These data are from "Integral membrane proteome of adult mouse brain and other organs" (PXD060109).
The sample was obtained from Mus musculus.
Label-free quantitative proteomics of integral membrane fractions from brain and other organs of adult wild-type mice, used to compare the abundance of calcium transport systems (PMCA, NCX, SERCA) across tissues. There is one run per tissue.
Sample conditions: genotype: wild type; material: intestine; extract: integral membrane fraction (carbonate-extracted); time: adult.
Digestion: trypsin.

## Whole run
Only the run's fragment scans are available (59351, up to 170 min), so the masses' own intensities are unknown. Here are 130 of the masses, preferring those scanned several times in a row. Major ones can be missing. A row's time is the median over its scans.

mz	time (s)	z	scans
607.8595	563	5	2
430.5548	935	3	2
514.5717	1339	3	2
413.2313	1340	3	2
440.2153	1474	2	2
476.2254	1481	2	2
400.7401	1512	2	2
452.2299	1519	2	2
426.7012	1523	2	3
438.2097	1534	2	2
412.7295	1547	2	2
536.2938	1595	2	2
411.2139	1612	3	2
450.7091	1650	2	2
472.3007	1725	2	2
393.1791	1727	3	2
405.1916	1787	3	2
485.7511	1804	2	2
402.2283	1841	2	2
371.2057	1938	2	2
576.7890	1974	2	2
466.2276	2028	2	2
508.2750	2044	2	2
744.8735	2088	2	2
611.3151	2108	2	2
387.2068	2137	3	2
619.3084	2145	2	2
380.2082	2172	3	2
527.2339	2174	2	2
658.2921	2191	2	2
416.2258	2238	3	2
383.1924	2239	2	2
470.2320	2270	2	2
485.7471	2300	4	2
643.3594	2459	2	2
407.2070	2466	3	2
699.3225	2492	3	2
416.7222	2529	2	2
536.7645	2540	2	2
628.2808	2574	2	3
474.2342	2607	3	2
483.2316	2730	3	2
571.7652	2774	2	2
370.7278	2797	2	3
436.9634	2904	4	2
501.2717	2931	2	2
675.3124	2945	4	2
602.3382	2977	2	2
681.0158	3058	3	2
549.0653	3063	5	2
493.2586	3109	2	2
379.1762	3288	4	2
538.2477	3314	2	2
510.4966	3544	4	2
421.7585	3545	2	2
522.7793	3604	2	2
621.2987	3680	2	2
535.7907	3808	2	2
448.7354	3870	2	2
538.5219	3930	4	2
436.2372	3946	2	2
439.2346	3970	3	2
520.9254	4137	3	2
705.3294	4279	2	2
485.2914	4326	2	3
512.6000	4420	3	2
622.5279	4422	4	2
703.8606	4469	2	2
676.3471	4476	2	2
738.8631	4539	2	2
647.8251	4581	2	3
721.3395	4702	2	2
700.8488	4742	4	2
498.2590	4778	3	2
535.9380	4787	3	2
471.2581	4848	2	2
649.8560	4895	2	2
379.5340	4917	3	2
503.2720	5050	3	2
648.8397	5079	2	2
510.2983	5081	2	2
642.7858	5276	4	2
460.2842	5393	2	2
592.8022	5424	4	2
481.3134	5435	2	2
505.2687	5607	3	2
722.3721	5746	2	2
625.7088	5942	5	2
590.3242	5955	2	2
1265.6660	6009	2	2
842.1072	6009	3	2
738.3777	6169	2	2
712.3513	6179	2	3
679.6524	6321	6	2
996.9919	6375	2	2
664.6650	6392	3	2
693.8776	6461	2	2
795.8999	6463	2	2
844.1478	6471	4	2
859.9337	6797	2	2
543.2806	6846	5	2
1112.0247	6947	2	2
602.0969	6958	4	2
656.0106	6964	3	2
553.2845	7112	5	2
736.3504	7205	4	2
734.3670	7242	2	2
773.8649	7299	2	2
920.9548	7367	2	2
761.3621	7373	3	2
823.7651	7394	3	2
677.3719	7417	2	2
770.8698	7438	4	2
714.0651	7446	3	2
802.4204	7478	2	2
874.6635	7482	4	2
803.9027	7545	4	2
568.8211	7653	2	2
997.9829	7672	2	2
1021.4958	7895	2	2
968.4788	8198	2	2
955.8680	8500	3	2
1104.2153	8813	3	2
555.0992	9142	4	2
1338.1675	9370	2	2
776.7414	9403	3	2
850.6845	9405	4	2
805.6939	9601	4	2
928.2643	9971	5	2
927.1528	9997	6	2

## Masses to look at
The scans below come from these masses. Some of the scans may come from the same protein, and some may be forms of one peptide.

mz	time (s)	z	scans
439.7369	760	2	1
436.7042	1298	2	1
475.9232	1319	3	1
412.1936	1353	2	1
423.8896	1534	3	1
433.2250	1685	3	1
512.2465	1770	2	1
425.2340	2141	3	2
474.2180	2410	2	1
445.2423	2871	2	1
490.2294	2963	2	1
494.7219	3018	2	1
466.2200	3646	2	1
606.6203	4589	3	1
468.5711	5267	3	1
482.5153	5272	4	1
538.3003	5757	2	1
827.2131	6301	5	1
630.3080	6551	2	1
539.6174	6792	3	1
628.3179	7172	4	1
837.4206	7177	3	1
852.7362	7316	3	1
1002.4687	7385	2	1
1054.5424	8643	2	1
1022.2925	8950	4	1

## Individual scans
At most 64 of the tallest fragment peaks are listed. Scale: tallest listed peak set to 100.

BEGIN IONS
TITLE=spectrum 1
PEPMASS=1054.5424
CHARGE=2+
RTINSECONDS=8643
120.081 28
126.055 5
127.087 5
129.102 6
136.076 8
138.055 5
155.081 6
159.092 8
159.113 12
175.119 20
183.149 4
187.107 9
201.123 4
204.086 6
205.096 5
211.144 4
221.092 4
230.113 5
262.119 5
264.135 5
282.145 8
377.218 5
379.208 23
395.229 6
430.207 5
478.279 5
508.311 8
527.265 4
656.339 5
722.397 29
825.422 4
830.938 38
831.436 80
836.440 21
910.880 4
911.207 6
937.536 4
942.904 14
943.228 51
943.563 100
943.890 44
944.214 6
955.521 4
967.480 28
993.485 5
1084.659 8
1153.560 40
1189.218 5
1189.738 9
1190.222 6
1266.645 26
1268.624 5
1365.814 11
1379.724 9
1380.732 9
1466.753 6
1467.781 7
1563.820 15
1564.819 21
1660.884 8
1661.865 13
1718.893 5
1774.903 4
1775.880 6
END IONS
ID: SVFGGPPSLLWMNPFVGFR (confidence 0.99)
Source protein: Palmitoyltransferase ZDHHC7 (Zdhhc7, Q91WU6)
Explained peaks: 120.081 is imm F, 159.092 is imm W, 159.113 is a2, 175.119 is y1, 187.107 is b2, 262.119 is internal FGG, 264.135 is internal PPS-H2O, 282.145 is internal PPS, 379.208 is y3, 395.229 is internal PPSL, 430.207 is b5-H2O, 478.279 is y4, 508.311 is internal PPSLL, 527.265 is b6-H2O, 722.397 is y6, 830.938 is y14++, 836.440 is y7, 955.521 is b10, 967.480 is y8, 1153.560 is y9, 1266.645 is y10, 1379.724 is y11, 1380.732 is y11 iso1, 1466.753 is y12, 1563.820 is y13, 1564.819 is y13 iso1, 1774.903 is y16

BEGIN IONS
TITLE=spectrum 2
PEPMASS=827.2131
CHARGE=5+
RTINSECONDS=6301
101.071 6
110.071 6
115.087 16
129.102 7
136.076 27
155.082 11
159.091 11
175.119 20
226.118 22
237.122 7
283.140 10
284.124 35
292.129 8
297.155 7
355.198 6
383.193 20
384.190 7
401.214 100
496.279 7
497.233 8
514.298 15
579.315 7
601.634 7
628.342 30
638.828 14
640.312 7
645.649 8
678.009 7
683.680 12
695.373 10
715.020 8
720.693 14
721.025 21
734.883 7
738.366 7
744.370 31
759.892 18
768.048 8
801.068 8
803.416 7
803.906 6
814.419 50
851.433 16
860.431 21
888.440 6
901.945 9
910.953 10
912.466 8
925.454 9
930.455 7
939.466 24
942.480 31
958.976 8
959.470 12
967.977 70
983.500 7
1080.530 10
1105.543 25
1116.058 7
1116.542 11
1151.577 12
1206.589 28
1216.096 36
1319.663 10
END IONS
ID: ASRPYSIHAHGVLESNTGGPQAAEPGEVLTYQWNIPER (confidence 0.99)
Source protein: Hephaestin (Heph, Q9Z0Z4)
Explained peaks: 101.071 is imm Q, 110.071 is imm H, 136.076 is imm Y, 155.082 is internal GP, 159.091 is imm W, 175.119 is y1, 226.118 is internal PQ, 283.140 is internal GPQ, 284.124 is internal EPG, 292.129 is internal YQ, 297.155 is internal PQA, 383.193 is internal PGEV, 384.190 is y3-NH3, 401.214 is y3, 496.279 is internal PGEVL, 497.233 is internal PQAAE, 514.298 is y4, 628.342 is y5, 638.828 is b12++, 645.649 is b19+++, 678.009 is b20+++, 695.373 is b13++, 720.693 is b21+++, 721.025 is b21+++ iso1, 744.370 is b22+++, 759.892 is b14++, 768.048 is b23+++, 803.416 is b15++, 814.419 is y6, 851.433 is y14++, 860.431 is b16++, 901.945 is b17-H2O++, 910.953 is b17++, 912.466 is b8, 925.454 is y7-NH3, 930.455 is b18-H2O++, 939.466 is b18++, 942.480 is y7, 958.976 is b19-H2O++, 959.470 is b19-NH3++, 967.977 is b19++, 983.500 is b9, 1080.530 is b21++, 1105.543 is y8, 1116.058 is b22++, 1151.577 is b23++, 1206.589 is y9, 1216.096 is b24++, 1319.663 is y10

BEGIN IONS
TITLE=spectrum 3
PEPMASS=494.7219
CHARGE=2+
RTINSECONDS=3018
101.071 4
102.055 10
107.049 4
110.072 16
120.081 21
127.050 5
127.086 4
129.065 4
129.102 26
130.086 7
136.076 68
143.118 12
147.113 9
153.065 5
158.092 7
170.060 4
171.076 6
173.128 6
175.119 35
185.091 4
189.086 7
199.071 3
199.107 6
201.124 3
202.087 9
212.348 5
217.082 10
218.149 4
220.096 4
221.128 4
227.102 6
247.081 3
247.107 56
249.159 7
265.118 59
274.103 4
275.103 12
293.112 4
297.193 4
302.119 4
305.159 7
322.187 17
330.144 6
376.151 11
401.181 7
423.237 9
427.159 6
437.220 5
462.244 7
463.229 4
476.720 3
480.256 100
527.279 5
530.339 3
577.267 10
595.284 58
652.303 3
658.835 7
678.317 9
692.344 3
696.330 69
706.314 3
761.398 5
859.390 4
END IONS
ID: EYTDGTFR (confidence 0.99)
Source protein: Hephaestin (Heph, Q9Z0Z4)
Explained peaks: 102.055 is a1, 120.081 is imm F, 136.076 is imm Y, 158.092 is y1-NH3, 175.119 is y1, 189.086 is internal TD-CO, 199.071 is internal TD-H2O, 217.082 is internal TD, 265.118 is a2, 274.103 is internal TDG, 275.103 is b2-H2O, 293.112 is b2, 305.159 is y2-NH3, 322.187 is y2, 376.151 is b3-H2O, 423.237 is y3, 462.244 is y4-H2O, 463.229 is y4-NH3, 480.256 is y4, 577.267 is y5-H2O, 595.284 is y5, 678.317 is y6-H2O, 696.330 is y6, 859.390 is y7

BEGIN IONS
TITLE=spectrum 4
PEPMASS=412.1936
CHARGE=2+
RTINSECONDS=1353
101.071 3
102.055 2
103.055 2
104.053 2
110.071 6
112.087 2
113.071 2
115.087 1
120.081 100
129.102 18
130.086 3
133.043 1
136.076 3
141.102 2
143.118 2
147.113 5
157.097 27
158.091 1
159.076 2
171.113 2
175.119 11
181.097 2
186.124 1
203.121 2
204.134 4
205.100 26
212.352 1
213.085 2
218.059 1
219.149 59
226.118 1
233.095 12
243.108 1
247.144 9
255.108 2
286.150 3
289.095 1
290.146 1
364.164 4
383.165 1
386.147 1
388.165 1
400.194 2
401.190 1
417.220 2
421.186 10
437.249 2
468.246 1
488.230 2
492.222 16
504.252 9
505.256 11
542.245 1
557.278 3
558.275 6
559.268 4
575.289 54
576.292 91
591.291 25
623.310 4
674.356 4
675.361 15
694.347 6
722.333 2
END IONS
ID: TMVAGC[Carbamidomethyl]GK (confidence 0.99)
Source protein: CD151 antigen (Cd151, O35566)
Explained peaks: 104.053 is imm M, 129.102 is y1-H2O, 130.086 is y1-NH3, 133.043 is imm C(cam), 147.113 is y1, 186.124 is y2-H2O, 204.134 is y2, 205.100 is a2, 233.095 is b2, 364.164 is y3, 421.186 is y4, 492.222 is y5, 591.291 is y6, 722.333 is y7
Likely also present: FVASNQR, 2+, precursor 411.22. Ions: 175.119 is y1, 247.144 is b2, 417.220 is y3, 504.252 is y4, 575.289 is y5, 674.356 is y6

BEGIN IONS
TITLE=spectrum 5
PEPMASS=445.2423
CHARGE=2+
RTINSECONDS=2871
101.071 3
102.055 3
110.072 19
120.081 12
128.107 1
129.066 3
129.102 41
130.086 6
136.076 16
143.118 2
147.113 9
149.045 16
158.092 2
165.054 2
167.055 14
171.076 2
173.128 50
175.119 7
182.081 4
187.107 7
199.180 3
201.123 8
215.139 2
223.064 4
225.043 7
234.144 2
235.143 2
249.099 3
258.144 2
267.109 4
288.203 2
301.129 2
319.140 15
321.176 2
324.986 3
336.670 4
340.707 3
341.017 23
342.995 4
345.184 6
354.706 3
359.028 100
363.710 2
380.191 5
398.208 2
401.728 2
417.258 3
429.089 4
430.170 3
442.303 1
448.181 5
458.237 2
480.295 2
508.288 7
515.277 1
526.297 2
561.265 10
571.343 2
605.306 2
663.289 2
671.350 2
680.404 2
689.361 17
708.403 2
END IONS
ID: SLKLEHY (confidence 0.99)
Source protein: CD151 antigen (Cd151, O35566)
Explained peaks: 102.055 is imm E, 110.072 is imm H, 136.076 is imm Y, 173.128 is a2, 182.081 is y1, 201.123 is b2, 301.129 is y2-H2O, 319.140 is y2, 336.670 is y5-NH3++, 345.184 is y5++, 354.706 is b6++, 380.191 is internal LEH, 401.728 is y6++, 430.170 is y3-H2O, 442.303 is b4, 448.181 is y3, 508.288 is internal KLEH, 561.265 is y4, 571.343 is b5, 671.350 is y5-H2O, 680.404 is a6, 689.361 is y5, 708.403 is b6

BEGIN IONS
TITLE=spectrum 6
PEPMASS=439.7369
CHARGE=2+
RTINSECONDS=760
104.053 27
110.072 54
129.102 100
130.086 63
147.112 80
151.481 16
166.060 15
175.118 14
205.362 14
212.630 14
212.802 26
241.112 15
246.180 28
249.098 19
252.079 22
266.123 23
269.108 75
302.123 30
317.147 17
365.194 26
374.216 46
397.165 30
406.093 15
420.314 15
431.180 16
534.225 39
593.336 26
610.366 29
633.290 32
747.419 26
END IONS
ID: MHQHVVK (confidence 0.99)
Source protein: Type 1 phosphatidylinositol 4,5-bisphosphate 4-phosphatase (Pip4p1, Q3TWL2)
Explained peaks: 104.053 is imm M, 110.072 is imm H, 129.102 is y1-H2O, 130.086 is y1-NH3, 147.112 is y1, 241.112 is a2, 246.180 is y2, 266.123 is internal HQ, 269.108 is b2, 317.147 is b5++, 365.194 is internal QHV, 374.216 is y6++, 397.165 is b3, 534.225 is b4, 593.336 is y5-NH3, 610.366 is y5, 633.290 is b5, 747.419 is y6

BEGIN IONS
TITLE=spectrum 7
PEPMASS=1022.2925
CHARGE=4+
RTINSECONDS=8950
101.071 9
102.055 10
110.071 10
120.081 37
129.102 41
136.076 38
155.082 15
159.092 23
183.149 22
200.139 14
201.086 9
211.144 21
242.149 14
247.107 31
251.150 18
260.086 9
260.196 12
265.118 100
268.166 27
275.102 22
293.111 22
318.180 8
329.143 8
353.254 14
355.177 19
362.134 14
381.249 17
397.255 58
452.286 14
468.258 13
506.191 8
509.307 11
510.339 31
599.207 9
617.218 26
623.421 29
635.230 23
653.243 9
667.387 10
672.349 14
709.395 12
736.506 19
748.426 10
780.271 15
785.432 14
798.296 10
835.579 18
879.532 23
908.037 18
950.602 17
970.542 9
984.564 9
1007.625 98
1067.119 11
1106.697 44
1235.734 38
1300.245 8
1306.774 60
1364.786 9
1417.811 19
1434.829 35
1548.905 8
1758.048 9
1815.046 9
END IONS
ID: EYSDGTYTEEIAKPAWLGFLGPLLQAEVGDVILIHLK (confidence 0.90)
Source protein: Hephaestin (Heph, Q9Z0Z4)
Explained peaks: 101.071 is imm Q, 102.055 is a1, 110.071 is imm H, 120.081 is imm F, 129.102 is y1-H2O, 136.076 is imm Y, 155.082 is internal GP, 159.092 is imm W, 183.149 is internal PL-CO, 200.139 is internal AK, 201.086 is internal AE, 211.144 is internal PL, 242.149 is internal LQ, 251.150 is internal IH, 260.086 is internal SDG, 260.196 is y2, 265.118 is a2, 268.166 is internal LGP, 275.102 is b2-H2O, 293.111 is b2, 318.180 is internal LGF, 329.143 is internal QAE, 355.177 is internal PAW, 362.134 is b3-H2O, 381.249 is internal LGPL, 397.255 is y3, 452.286 is internal PLLQ, 468.258 is internal PAWL, 510.339 is y4, 623.421 is y5, 635.230 is b6-H2O, 653.243 is b6, 672.349 is internal PAWLGF, 709.395 is y13-NH3++, 736.506 is y6, 798.296 is b7-H2O, 835.579 is y7, 879.532 is y16++, 908.037 is y17++, 950.602 is y8, 1007.625 is y9, 1106.697 is y10, 1235.734 is y11, 1300.245 is y24++, 1306.774 is y12, 1417.811 is y13-NH3, 1434.829 is y13, 1758.048 is y16, 1815.046 is y17

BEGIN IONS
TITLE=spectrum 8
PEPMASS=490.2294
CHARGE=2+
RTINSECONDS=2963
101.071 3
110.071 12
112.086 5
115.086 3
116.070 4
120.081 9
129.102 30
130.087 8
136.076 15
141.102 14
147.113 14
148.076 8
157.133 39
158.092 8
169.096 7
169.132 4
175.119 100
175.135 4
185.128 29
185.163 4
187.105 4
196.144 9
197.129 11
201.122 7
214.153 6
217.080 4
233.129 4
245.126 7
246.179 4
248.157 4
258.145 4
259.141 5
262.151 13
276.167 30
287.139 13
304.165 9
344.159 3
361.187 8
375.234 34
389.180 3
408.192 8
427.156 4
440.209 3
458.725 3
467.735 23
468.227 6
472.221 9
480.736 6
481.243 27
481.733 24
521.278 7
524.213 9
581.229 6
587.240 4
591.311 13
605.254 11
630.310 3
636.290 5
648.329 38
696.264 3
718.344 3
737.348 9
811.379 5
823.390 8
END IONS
ID: ALVDGPC[Trioxidation]TR (confidence 0.90)
Source protein: Large ribosomal subunit protein eL14 (Rpl14, Q9CR57)
Explained peaks: 112.086 is imm R-NH3, 157.133 is a2, 158.092 is y1-NH3, 175.119 is y1, 185.128 is b2, 259.141 is y2-NH3, 276.167 is y2, 427.156 is y3, 524.213 is y4, 581.229 is y5, 696.264 is y6

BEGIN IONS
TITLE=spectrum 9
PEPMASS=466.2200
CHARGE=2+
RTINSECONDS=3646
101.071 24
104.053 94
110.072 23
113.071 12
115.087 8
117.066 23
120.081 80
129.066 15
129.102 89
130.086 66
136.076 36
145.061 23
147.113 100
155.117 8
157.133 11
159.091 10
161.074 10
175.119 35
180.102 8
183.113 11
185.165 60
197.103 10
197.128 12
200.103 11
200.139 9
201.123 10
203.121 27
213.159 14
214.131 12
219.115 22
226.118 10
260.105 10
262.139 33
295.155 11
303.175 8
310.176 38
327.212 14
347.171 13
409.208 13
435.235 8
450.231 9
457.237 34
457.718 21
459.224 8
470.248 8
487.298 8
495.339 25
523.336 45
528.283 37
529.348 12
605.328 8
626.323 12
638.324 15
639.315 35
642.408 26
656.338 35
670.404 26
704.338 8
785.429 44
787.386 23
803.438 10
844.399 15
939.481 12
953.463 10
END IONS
ID: SGMQAFYK (confidence 0.99)
Source protein: Hephaestin (Heph, Q9Z0Z4)
Explained peaks: 101.071 is imm Q, 104.053 is imm M, 117.066 is a2, 120.081 is imm F, 129.102 is y1-H2O, 130.086 is y1-NH3, 136.076 is imm Y, 145.061 is b2, 147.113 is y1, 200.103 is internal QA, 260.105 is internal MQ, 310.176 is y2, 347.171 is internal QAF, 457.237 is y3, 528.283 is y4, 639.315 is y5-NH3, 656.338 is y5, 787.386 is y6, 844.399 is y7

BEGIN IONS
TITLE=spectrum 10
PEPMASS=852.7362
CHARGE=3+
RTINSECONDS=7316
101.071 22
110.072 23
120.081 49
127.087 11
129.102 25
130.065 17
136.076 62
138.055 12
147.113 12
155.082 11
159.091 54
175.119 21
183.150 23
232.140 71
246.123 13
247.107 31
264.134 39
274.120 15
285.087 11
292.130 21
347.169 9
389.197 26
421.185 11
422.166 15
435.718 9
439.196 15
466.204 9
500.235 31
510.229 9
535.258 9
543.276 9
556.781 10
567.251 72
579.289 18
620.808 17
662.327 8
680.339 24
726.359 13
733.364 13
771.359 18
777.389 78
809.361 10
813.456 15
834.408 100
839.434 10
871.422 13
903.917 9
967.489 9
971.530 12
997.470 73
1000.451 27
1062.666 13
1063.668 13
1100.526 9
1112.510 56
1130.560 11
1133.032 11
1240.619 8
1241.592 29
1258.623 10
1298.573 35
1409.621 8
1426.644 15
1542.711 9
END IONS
ID: QYFIQAHEIQWDYGPIGYDGR (confidence 0.99)
Source protein: Hephaestin (Heph, Q9Z0Z4)
Explained peaks: 101.071 is a1, 110.072 is imm H, 120.081 is imm F, 127.087 is internal GP-CO, 136.076 is imm Y, 155.082 is internal GP, 159.091 is imm W, 175.119 is y1, 232.140 is y2, 247.107 is y4-NH3++, 264.134 is a2, 274.120 is b2-H2O, 292.130 is b2, 347.169 is y3, 389.197 is y7++, 421.185 is b3-H2O, 422.166 is b3-NH3, 435.718 is b7-H2O++, 439.196 is b3, 466.204 is internal QAHE, 500.235 is b8-H2O++, 510.229 is y4, 535.258 is b4-NH3, 556.781 is b9-H2O++, 567.251 is y5, 620.808 is b10-H2O++, 662.327 is b5-H2O, 680.339 is b5, 733.364 is b6-H2O, 771.359 is b12-H2O++, 777.389 is y7, 834.408 is y8, 997.470 is y9, 1000.451 is b8-NH3, 1130.560 is b9, 1133.032 is y19++, 1240.619 is b10-H2O, 1241.592 is b10-NH3, 1258.623 is b10, 1298.573 is y11, 1409.621 is y12-NH3, 1426.644 is y12, 1542.711 is b12-NH3

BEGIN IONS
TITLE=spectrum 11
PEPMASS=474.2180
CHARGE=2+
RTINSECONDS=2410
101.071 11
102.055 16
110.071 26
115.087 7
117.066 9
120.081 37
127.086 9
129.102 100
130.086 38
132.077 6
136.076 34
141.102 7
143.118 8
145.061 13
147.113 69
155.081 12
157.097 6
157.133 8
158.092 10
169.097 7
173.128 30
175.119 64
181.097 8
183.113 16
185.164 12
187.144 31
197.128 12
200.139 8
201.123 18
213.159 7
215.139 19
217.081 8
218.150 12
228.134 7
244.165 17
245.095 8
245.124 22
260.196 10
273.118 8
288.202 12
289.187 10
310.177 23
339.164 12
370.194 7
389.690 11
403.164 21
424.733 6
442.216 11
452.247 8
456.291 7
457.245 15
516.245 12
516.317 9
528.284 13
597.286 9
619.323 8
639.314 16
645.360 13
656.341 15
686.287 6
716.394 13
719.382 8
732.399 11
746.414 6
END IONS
Against scan 9, the neutral mass is about 16.00 Da heavier. Shared peaks include scan 9's b2, y1, y2, y3, y4 and y5.
ID: SGM[Oxidation]QAFYK (confidence 0.99)
Source protein: Hephaestin (Heph, Q9Z0Z4)
Explained peaks: 101.071 is imm Q, 117.066 is a2, 120.081 is imm F, 129.102 is y1-H2O, 130.086 is y1-NH3, 136.076 is imm Y, 145.061 is b2, 147.113 is y1, 310.177 is y2, 457.245 is y3, 528.284 is y4, 639.314 is y5-NH3, 656.341 is y5

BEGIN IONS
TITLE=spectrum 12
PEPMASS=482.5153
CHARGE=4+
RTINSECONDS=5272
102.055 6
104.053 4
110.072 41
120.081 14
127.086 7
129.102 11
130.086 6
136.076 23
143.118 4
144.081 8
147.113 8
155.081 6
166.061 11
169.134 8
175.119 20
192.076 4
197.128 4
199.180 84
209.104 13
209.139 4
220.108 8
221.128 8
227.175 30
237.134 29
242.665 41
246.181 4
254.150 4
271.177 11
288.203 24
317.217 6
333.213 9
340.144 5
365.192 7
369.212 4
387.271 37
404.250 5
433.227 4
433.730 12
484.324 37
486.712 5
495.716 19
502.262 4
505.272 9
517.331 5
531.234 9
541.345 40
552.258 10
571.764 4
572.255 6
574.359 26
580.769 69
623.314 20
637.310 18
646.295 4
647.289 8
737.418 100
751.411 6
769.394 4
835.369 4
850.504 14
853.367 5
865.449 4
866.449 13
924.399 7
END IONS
ID: VHQEEETHLGILGPVIR (confidence 0.99)
Source protein: Hephaestin (Heph, Q9Z0Z4)
Explained peaks: 102.055 is imm E, 110.072 is imm H, 127.086 is internal GP-CO, 155.081 is internal GP, 169.134 is internal PV-CO, 175.119 is y1, 197.128 is internal PV, 209.139 is a2, 237.134 is b2, 242.665 is y4++, 254.150 is internal GPV, 271.177 is y5++, 288.203 is y2, 365.192 is b3, 387.271 is y3, 484.324 is y4, 486.712 is b8-H2O++, 495.716 is b8++, 541.345 is y5, 552.258 is b9++, 571.764 is b10-H2O++, 572.255 is b10-NH3++, 580.769 is b10++, 637.310 is b11++, 853.367 is b7
Likely also present: LLYGLASVK, 2+, precursor 482.30. Ions: 147.113 is y1, 227.175 is b2, 246.181 is y2, 333.213 is y3, 404.250 is y4, 517.331 is y5, 574.359 is y6, 737.418 is y7, 850.504 is y8

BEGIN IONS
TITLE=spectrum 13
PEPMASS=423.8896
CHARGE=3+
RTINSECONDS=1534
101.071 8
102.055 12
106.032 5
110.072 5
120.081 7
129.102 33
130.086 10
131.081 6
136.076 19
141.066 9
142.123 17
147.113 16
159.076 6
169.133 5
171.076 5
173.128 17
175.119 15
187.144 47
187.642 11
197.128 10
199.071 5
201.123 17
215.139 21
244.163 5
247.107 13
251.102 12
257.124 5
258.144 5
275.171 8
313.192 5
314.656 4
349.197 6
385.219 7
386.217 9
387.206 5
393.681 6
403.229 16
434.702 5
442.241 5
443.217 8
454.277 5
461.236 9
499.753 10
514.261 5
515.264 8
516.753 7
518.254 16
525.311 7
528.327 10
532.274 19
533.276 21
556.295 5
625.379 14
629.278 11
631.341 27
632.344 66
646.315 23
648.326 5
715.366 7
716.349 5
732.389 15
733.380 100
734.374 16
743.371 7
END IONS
ID: GTLDGNSPPQRK (confidence 0.90)
Source protein: Hephaestin (Heph, Q9Z0Z4)
Explained peaks: 101.071 is imm Q, 129.102 is y1-H2O, 130.086 is y1-NH3, 131.081 is a2, 141.066 is b2-H2O, 147.113 is y1, 159.076 is b2, 244.163 is a3, 313.192 is y5++, 442.241 is y8++, 499.753 is y9++, 528.327 is y4, 556.295 is y10++, 625.379 is y5

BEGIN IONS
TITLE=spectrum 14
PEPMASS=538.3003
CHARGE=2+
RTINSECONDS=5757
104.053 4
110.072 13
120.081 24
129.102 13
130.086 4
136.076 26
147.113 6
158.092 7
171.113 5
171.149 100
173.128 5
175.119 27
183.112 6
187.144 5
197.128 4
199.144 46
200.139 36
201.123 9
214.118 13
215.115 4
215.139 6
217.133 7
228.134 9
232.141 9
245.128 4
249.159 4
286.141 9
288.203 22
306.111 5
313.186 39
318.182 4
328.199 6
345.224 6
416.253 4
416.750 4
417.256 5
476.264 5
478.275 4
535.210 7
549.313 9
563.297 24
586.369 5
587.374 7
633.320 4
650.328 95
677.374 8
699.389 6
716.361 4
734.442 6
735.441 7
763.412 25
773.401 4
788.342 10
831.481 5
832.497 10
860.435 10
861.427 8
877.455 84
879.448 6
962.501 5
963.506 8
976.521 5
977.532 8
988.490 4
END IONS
ID: VVNISSMLGR (confidence 0.99)
Source protein: D-beta-hydroxybutyrate dehydrogenase, mitochondrial (Bdh1, Q80XN0)
Explained peaks: 104.053 is imm M, 158.092 is y1-NH3, 171.113 is internal LG, 171.149 is a2, 173.128 is internal IS-CO, 175.119 is y1, 183.112 is internal IS-H2O, 199.144 is b2, 200.139 is internal NI-CO, 201.123 is internal IS, 214.118 is internal VN, 215.115 is y2-NH3, 228.134 is internal NI, 232.141 is y2, 306.111 is internal SSM, 313.186 is b3, 328.199 is y3-NH3, 345.224 is y3, 476.264 is y4, 563.297 is y5, 650.328 is y6, 763.412 is y7, 860.435 is y8-NH3, 877.455 is y8, 976.521 is y9

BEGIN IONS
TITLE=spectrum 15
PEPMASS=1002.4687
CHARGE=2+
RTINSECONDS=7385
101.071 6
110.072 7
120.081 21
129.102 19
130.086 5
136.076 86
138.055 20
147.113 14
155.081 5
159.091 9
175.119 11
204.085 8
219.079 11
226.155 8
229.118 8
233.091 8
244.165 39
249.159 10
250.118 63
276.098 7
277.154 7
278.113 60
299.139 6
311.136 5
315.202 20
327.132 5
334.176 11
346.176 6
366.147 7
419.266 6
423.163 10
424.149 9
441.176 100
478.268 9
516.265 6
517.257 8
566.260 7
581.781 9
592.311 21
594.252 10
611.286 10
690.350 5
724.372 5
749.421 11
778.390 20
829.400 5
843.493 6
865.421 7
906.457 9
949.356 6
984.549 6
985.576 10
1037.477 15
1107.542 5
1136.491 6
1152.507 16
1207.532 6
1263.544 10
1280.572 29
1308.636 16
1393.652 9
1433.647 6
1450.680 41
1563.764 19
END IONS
ID: NYYLGIQDMQWNYAPK (confidence 0.99)
Source protein: Hephaestin (Heph, Q9Z0Z4)
Explained peaks: 101.071 is imm Q, 129.102 is y1-H2O, 130.086 is y1-NH3, 136.076 is imm Y, 147.113 is y1, 159.091 is imm W, 226.155 is y2-H2O, 244.165 is y2, 249.159 is internal YL-CO, 250.118 is a2, 277.154 is internal YL, 278.113 is b2, 299.139 is internal YY-CO, 315.202 is y3, 327.132 is internal YY, 334.176 is internal YLG, 423.163 is b3-H2O, 424.149 is b3-NH3, 441.176 is b3, 478.268 is y4, 592.311 is y5, 594.252 is b5-NH3, 611.286 is b5, 724.372 is b6, 778.390 is y6, 906.457 is y7, 1037.477 is y8, 1152.507 is y9, 1263.544 is y10-NH3, 1280.572 is y10, 1393.652 is y11, 1433.647 is y12-NH3, 1450.680 is y12, 1563.764 is y13

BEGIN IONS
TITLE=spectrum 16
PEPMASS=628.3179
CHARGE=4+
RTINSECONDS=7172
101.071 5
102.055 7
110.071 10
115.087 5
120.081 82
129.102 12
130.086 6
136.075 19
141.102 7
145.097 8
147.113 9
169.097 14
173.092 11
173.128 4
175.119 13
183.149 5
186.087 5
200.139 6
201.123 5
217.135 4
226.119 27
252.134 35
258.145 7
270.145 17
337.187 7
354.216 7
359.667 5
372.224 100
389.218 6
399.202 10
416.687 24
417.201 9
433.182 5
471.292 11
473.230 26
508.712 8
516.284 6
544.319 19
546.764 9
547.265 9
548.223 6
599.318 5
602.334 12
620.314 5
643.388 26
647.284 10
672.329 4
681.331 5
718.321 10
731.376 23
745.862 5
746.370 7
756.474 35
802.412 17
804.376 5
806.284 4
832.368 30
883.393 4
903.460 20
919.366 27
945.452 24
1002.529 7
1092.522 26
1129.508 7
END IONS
ID: GHHTDVANIFPATFVTAEMVPQK (confidence 0.99)
Source protein: Hephaestin (Heph, Q9Z0Z4)
Explained peaks: 101.071 is imm Q, 102.055 is imm E, 110.071 is imm H, 120.081 is imm F, 129.102 is y1-H2O, 130.086 is y1-NH3, 141.102 is internal PA-CO, 145.097 is internal AT-CO, 147.113 is y1, 169.097 is internal PA, 173.092 is internal AT, 173.128 is internal VT-CO, 186.087 is internal AN, 201.123 is internal VT, 226.119 is internal PQ, 252.134 is internal PAT-H2O, 258.145 is y2-NH3, 270.145 is internal PAT, 354.216 is y3-H2O, 359.667 is b7++, 372.224 is y3, 416.687 is b8++, 471.292 is y4, 473.230 is b9++, 516.284 is internal PATFV, 546.764 is b10++, 547.265 is b10++ iso1, 548.223 is b5, 602.334 is y5, 647.284 is b6, 672.329 is b13-H2O++, 681.331 is b13++, 718.321 is b7, 731.376 is y6, 745.862 is b14-H2O++, 802.412 is y7, 804.376 is a8, 832.368 is b8, 903.460 is y8, 945.452 is b9, 1002.529 is y9, 1092.522 is b10

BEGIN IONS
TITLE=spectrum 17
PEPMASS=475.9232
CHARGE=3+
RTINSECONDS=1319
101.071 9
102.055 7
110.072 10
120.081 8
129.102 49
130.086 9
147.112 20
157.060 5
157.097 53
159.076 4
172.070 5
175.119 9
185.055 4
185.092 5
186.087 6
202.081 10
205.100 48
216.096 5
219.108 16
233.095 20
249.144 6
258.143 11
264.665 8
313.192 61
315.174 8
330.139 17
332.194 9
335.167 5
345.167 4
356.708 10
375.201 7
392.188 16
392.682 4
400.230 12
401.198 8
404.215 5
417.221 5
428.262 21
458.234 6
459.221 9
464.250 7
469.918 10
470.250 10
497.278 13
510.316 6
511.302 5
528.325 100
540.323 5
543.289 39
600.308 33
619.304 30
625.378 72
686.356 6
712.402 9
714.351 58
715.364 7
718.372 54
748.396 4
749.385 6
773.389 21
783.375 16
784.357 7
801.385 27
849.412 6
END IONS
Against scan 13, this peptide measures about 156.10 Da heavier. The peaks in common include scan 13's y1, y4, y5 and y5++. Moved by the same mass: that scan's b2 to 315.174 (b3 here).
ID: RGTLDGNSPPQRK (confidence 0.99)
Source protein: Hephaestin (Heph, Q9Z0Z4)
Explained peaks: 101.071 is imm Q, 129.102 is y1-H2O, 130.086 is y1-NH3, 147.112 is y1, 157.097 is internal SP-CO, 159.076 is internal GT, 172.070 is internal GN, 185.092 is internal SP, 202.081 is internal NS, 264.665 is y4++, 313.192 is y5++, 315.174 is b3, 356.708 is y6++, 392.188 is b8-H2O++, 392.682 is b8-NH3++, 401.198 is b8++, 428.262 is b4, 469.918 is prec-H2O+++, 470.250 is prec-NH3+++, 510.316 is y4-H2O, 511.302 is y4-NH3, 528.325 is y4, 543.289 is b5, 600.308 is b6, 625.378 is y5, 686.356 is a7, 712.402 is y6, 714.351 is b7, 773.389 is a8, 783.375 is b8-H2O, 784.357 is b8-NH3, 801.385 is b8

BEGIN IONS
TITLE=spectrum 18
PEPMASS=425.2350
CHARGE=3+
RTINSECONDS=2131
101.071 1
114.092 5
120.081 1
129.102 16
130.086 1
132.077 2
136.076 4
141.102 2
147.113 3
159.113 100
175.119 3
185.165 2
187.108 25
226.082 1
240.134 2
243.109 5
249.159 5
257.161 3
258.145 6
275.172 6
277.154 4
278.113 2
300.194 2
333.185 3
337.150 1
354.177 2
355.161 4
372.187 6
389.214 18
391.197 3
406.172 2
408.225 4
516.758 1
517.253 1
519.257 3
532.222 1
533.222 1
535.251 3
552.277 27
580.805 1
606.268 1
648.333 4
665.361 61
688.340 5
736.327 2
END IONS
ID: LKSEKPTWER (confidence 0.90)
Source protein: Palmitoyltransferase ZDHHC7 (Zdhhc7, Q91WU6)
Explained peaks: 175.119 is y1, 516.758 is y8++, 580.805 is y9++, 688.340 is y5

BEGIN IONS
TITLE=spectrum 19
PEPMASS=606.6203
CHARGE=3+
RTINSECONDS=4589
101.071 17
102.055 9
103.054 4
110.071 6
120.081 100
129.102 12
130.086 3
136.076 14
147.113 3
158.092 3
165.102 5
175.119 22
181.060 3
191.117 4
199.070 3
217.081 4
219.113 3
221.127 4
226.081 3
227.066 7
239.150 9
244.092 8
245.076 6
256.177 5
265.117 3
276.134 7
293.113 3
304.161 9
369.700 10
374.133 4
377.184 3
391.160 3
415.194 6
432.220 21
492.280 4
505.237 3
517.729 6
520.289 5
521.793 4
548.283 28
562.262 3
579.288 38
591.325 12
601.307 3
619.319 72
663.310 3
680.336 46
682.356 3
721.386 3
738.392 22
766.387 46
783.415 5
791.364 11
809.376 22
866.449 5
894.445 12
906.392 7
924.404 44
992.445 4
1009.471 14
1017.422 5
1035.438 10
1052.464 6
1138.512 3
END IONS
ID: VRYEAFQDETFQER (confidence 0.99)
Source protein: Hephaestin (Heph, Q9Z0Z4)
Explained peaks: 101.071 is imm Q, 102.055 is imm E, 120.081 is b2-NH3++, 136.076 is imm Y, 158.092 is y1-NH3, 175.119 is y1, 191.117 is internal AF-CO, 217.081 is internal DE-CO, 219.113 is internal AF, 227.066 is internal DE-H2O, 239.150 is b2-NH3, 244.092 is internal QD, 245.076 is internal DE, 256.177 is b2, 265.117 is internal YE-CO, 276.134 is internal FQ, 293.113 is internal YE, 304.161 is y2, 377.184 is internal TFQ, 391.160 is internal FQD, 415.194 is y3-NH3, 432.220 is y3, 505.237 is b8++, 517.729 is y8-H2O++, 520.289 is a4, 548.283 is b4, 562.262 is y4-NH3, 579.288 is y4, 591.325 is a5, 601.307 is b5-H2O, 619.319 is b5, 663.310 is y5-NH3, 680.336 is y5, 738.392 is a6, 766.387 is b6, 791.364 is y6-H2O, 809.376 is y6, 866.449 is a7, 894.445 is b7, 906.392 is y7-H2O, 924.404 is y7, 992.445 is b8-NH3, 1009.471 is b8, 1035.438 is y8-NH3, 1052.464 is y8, 1138.512 is b9

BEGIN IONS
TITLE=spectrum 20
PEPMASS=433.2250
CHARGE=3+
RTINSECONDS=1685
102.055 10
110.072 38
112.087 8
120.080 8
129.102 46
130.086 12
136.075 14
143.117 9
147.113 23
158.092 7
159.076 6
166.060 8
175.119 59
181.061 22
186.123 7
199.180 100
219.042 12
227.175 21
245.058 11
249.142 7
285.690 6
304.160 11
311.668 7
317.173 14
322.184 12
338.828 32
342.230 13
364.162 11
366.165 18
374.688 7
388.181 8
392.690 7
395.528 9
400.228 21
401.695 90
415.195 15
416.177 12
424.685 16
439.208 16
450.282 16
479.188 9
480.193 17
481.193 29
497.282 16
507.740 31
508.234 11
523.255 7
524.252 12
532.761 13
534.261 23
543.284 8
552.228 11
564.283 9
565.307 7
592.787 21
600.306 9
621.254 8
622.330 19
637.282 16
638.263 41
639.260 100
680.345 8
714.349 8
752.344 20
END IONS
Compared with scan 17, the neutral mass is about 128.09 Da lighter. Shared peaks include that scan's b5, b6 and b7. Moved by the same mass, divided by the ion's charge: that scan's y4 to 400.228 (y3 here), y5 to 497.282 (y4 here), y5++ to 249.142 (y4++ here).
ID: RGTLDGNSPPQR (confidence 0.90)
Source protein: Hephaestin (Heph, Q9Z0Z4)
Explained peaks: 112.087 is imm R-NH3, 158.092 is b3++, 175.119 is y1, 249.142 is y4++, 400.228 is y3, 497.282 is y4, 534.261 is y10-NH3++, 543.284 is b5, 600.306 is b6, 680.345 is y6-H2O, 714.349 is b7

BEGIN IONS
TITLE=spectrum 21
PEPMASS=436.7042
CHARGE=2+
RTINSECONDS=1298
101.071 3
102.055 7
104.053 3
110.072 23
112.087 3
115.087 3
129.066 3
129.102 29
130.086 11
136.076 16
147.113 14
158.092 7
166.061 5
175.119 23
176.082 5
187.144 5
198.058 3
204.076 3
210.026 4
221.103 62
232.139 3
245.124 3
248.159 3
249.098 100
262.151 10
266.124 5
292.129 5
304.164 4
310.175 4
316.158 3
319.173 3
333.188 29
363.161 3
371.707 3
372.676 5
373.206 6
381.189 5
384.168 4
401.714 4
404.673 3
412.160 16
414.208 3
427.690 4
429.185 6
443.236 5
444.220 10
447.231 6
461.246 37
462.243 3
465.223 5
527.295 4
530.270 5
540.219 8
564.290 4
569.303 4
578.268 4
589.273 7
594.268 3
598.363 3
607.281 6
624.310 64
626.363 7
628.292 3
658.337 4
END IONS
ID: [Gln->pyro-Glu]-QHYQASR (confidence 0.99)
Source protein: Hephaestin (Heph, Q9Z0Z4)
Explained peaks: 101.071 is imm Q, 110.072 is imm H, 112.087 is imm R-NH3, 136.076 is imm Y, 158.092 is y1-NH3, 175.119 is y1, 221.103 is a2, 245.124 is y2-NH3, 249.098 is b2, 262.151 is y2, 292.129 is internal YQ, 316.158 is y3-NH3, 333.188 is y3, 372.676 is y6-NH3++, 381.189 is y6++, 384.168 is a3, 412.160 is b3, 429.185 is internal HYQ, 443.236 is y4-H2O, 444.220 is y4-NH3, 461.246 is y4, 540.219 is b4, 607.281 is y5-NH3, 624.310 is y5

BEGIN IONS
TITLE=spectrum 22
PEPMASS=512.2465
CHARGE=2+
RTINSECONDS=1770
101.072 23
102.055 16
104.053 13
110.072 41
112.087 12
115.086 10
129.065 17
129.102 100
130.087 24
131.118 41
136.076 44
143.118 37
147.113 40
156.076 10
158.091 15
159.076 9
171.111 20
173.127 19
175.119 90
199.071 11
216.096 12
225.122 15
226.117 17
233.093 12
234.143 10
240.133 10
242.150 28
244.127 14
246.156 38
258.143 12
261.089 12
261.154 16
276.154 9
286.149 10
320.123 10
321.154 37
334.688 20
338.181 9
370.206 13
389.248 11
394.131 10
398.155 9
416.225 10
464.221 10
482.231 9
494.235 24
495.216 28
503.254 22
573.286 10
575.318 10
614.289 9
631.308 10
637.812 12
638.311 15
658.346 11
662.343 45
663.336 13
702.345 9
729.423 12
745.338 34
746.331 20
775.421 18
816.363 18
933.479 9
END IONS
ID: unidentified

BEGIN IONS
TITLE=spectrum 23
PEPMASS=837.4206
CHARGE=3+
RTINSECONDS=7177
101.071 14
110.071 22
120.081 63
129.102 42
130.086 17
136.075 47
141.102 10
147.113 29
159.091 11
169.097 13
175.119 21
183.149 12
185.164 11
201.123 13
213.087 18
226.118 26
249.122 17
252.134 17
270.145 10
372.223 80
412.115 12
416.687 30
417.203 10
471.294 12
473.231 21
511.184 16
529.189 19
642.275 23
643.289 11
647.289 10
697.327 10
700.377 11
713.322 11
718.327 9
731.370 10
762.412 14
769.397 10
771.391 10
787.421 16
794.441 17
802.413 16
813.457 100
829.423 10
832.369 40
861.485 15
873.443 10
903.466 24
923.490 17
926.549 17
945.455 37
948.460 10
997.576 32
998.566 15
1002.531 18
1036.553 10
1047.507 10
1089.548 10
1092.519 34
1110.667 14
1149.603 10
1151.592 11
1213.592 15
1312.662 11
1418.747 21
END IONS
The same neutral mass as scan 16, at another charge and at about the same time. Shared peaks include that scan's b10, y1, y3, y4, y6, y7, y8 and y9.
ID: GHHTDVANIFPATFVTAEMVPQK (confidence 0.99)
Source protein: Hephaestin (Heph, Q9Z0Z4)
Explained peaks: 101.071 is imm Q, 110.071 is imm H, 120.081 is imm F, 129.102 is y1-H2O, 130.086 is y1-NH3, 141.102 is internal PA-CO, 147.113 is y1, 169.097 is internal PA, 201.123 is internal VT, 226.118 is internal PQ, 249.122 is internal TF, 252.134 is internal PAT-H2O, 270.145 is internal PAT, 372.223 is y3, 416.687 is b8++, 471.294 is y4, 473.231 is b9++, 647.289 is b6, 718.327 is b7, 731.370 is y6, 802.413 is y7, 832.369 is b8, 903.466 is y8, 923.490 is y17-H2O++, 945.455 is b9, 1002.531 is y9, 1092.519 is b10, 1149.603 is y10, 1418.747 is y13

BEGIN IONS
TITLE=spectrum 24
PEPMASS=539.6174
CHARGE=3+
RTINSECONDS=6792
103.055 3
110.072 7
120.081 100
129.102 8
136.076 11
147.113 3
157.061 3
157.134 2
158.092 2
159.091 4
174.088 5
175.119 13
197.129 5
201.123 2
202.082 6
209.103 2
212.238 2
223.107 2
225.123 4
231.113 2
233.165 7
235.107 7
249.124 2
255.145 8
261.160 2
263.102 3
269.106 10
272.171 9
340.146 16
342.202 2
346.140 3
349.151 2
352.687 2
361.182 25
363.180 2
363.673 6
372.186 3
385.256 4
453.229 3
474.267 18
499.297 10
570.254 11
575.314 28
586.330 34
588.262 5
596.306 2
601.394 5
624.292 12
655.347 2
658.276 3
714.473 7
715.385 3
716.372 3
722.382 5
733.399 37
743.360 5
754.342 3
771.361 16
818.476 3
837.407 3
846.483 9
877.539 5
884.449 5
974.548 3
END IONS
ID: MHAINGFLFSNLPR (confidence 0.99)
Source protein: Hephaestin (Heph, Q9Z0Z4)
Explained peaks: 110.072 is imm H, 120.081 is imm F, 158.092 is y1-NH3, 174.088 is internal SN-CO, 175.119 is y1, 202.082 is internal SN, 209.103 is internal HA, 233.165 is internal FL-CO, 235.107 is internal FS, 255.145 is y2-NH3, 261.160 is internal FL, 269.106 is b2, 272.171 is y2, 340.146 is b3, 349.151 is internal FSN, 385.256 is y3, 453.229 is b4, 499.297 is y4, 586.330 is y5, 624.292 is b6, 715.385 is y6-H2O, 716.372 is y6-NH3, 733.399 is y6, 771.361 is b7, 846.483 is y7, 884.449 is b8
Likely also present: QLDFTIGER, 2+, precursor 539.78. Ions: 361.182 is y3, 474.267 is y4, 575.314 is y5, 722.382 is y6, 837.407 is y7

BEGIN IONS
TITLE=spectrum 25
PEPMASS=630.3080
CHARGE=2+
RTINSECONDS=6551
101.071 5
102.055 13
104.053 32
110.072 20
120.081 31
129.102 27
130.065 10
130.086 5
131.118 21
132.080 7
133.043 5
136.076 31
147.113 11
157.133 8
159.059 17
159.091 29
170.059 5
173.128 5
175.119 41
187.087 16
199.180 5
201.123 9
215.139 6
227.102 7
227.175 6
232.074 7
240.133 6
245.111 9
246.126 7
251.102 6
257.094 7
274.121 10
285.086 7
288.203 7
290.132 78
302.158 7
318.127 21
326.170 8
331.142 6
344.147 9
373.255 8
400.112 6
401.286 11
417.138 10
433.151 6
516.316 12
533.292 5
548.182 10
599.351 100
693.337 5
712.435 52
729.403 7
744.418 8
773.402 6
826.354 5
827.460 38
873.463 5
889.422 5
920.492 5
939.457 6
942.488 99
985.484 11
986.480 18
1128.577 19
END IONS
ID: MWDDLPEVVR (confidence 0.99)
Source protein: D-beta-hydroxybutyrate dehydrogenase, mitochondrial (Bdh1, Q80XN0)
Explained peaks: 102.055 is imm E, 104.053 is imm M, 159.091 is imm W, 175.119 is y1, 227.102 is internal PE, 290.132 is a2, 318.127 is b2, 326.170 is internal DLP, 344.147 is internal DDL, 373.255 is y3, 417.138 is internal WDD, 433.151 is b3, 548.182 is b4, 599.351 is y5, 712.435 is y6, 827.460 is y7, 942.488 is y8, 1128.577 is y9

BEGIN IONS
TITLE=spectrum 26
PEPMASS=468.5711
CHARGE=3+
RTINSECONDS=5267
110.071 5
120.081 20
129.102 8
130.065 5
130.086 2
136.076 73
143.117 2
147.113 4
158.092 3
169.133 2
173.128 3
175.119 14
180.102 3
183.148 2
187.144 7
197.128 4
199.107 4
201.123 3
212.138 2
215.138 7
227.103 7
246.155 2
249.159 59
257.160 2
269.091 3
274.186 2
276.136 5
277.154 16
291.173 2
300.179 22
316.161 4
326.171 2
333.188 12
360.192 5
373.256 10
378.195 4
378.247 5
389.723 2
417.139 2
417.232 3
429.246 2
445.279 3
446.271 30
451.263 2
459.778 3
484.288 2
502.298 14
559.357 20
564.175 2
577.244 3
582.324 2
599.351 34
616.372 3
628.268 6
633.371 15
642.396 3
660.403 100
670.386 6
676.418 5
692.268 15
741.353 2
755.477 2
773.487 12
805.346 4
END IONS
Against scan 25, this peptide measures about 144.09 Da heavier. The peaks in common include that scan's y1, y3 and y5. Moved by the same mass: that scan's b3 to 577.244 (b4 here), b4 to 692.268 (b5 here).
ID: KM[Oxidation]WDDLPEVVR (confidence 0.99)
Source protein: D-beta-hydroxybutyrate dehydrogenase, mitochondrial (Bdh1, Q80XN0)
Explained peaks: 158.092 is y1-NH3, 175.119 is y1, 212.138 is b2-CH4SO, 257.160 is y2-NH3, 274.186 is y2, 276.136 is b2, 291.173 is y5-H2O++, 300.179 is y5++, 326.171 is internal DLP, 373.256 is y3, 417.139 is internal WDD, 484.288 is y4-H2O, 502.298 is y4, 564.175 is internal M[Oxidation]WDD, 577.244 is b4, 582.324 is y5-NH3, 599.351 is y5, 628.268 is b5-CH4SO, 692.268 is b5, 741.353 is b6-CH4SO, 805.346 is b6
Likely also present: YLTLLSAR, 2+, precursor 468.78. Ions: 246.155 is y2, 277.154 is b2, 333.188 is y3, 446.271 is y4, 559.357 is y5, 660.403 is y6, 773.487 is y7

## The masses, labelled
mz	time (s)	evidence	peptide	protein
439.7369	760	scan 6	MHQHVVK	Pip4p1
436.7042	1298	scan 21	[Gln->pyro-Glu]-QHYQASR	Heph
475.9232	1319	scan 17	RGTLDGNSPPQRK	Heph
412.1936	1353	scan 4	TMVAGC[Carbamidomethyl]GK	Cd151
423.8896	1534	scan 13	GTLDGNSPPQRK	Heph
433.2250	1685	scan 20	RGTLDGNSPPQR	Heph
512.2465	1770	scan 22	no label	-
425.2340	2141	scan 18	LKSEKPTWER	Zdhhc7
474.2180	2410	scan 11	SGM[Oxidation]QAFYK	Heph
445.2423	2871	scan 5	SLKLEHY	Cd151
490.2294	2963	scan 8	ALVDGPC[Trioxidation]TR	Rpl14
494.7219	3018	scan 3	EYTDGTFR	Heph
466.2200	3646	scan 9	SGMQAFYK	Heph
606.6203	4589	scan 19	VRYEAFQDETFQER	Heph
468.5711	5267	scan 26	KM[Oxidation]WDDLPEVVR	Bdh1
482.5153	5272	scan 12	VHQEEETHLGILGPVIR	Heph
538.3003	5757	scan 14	VVNISSMLGR	Bdh1
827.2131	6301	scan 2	ASRPYSIHAHGVLESNTGGPQAAEPGEVLTYQWNIPER	Heph
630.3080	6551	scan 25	MWDDLPEVVR	Bdh1
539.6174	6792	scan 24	MHAINGFLFSNLPR	Heph
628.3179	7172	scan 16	GHHTDVANIFPATFVTAEMVPQK	Heph
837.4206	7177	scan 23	GHHTDVANIFPATFVTAEMVPQK	Heph
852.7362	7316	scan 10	QYFIQAHEIQWDYGPIGYDGR	Heph
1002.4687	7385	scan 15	NYYLGIQDMQWNYAPK	Heph
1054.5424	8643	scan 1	SVFGGPPSLLWMNPFVGFR	Zdhhc7
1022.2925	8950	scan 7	EYSDGTYTEEIAKPAWLGFLGPLLQAEVGDVILIHLK	Heph

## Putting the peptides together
- Scans 1 and 18: 2 peptides of Palmitoyltransferase ZDHHC7 (Zdhhc7, Q91WU6). These scans cover residues 255-264 and 273-291 of its 308 residues.
- Scans 2, 3, 7, 9, 10, 11, 12, 13, 15, 16, 17, 19, 20, 21, 23 and 24: 14 peptides of Hephaestin (Heph, Q9Z0Z4). These scans cover residues 27-42, 80-116, 208-220, 317-339, 355-362, 381-401, 431-461, 619-632, 726-732, 787-794 and 829-866 of its 1157 residues.
- Scans 4 and 5: 2 peptides of CD151 antigen (Cd151, O35566). These scans cover residues 187-194 and 247-253 of its 253 residues.
- Scans 14, 25 and 26: 3 peptides of D-beta-hydroxybutyrate dehydrogenase, mitochondrial (Bdh1, Q80XN0). These scans cover residues 190-199 and 259-269 of its 343 residues.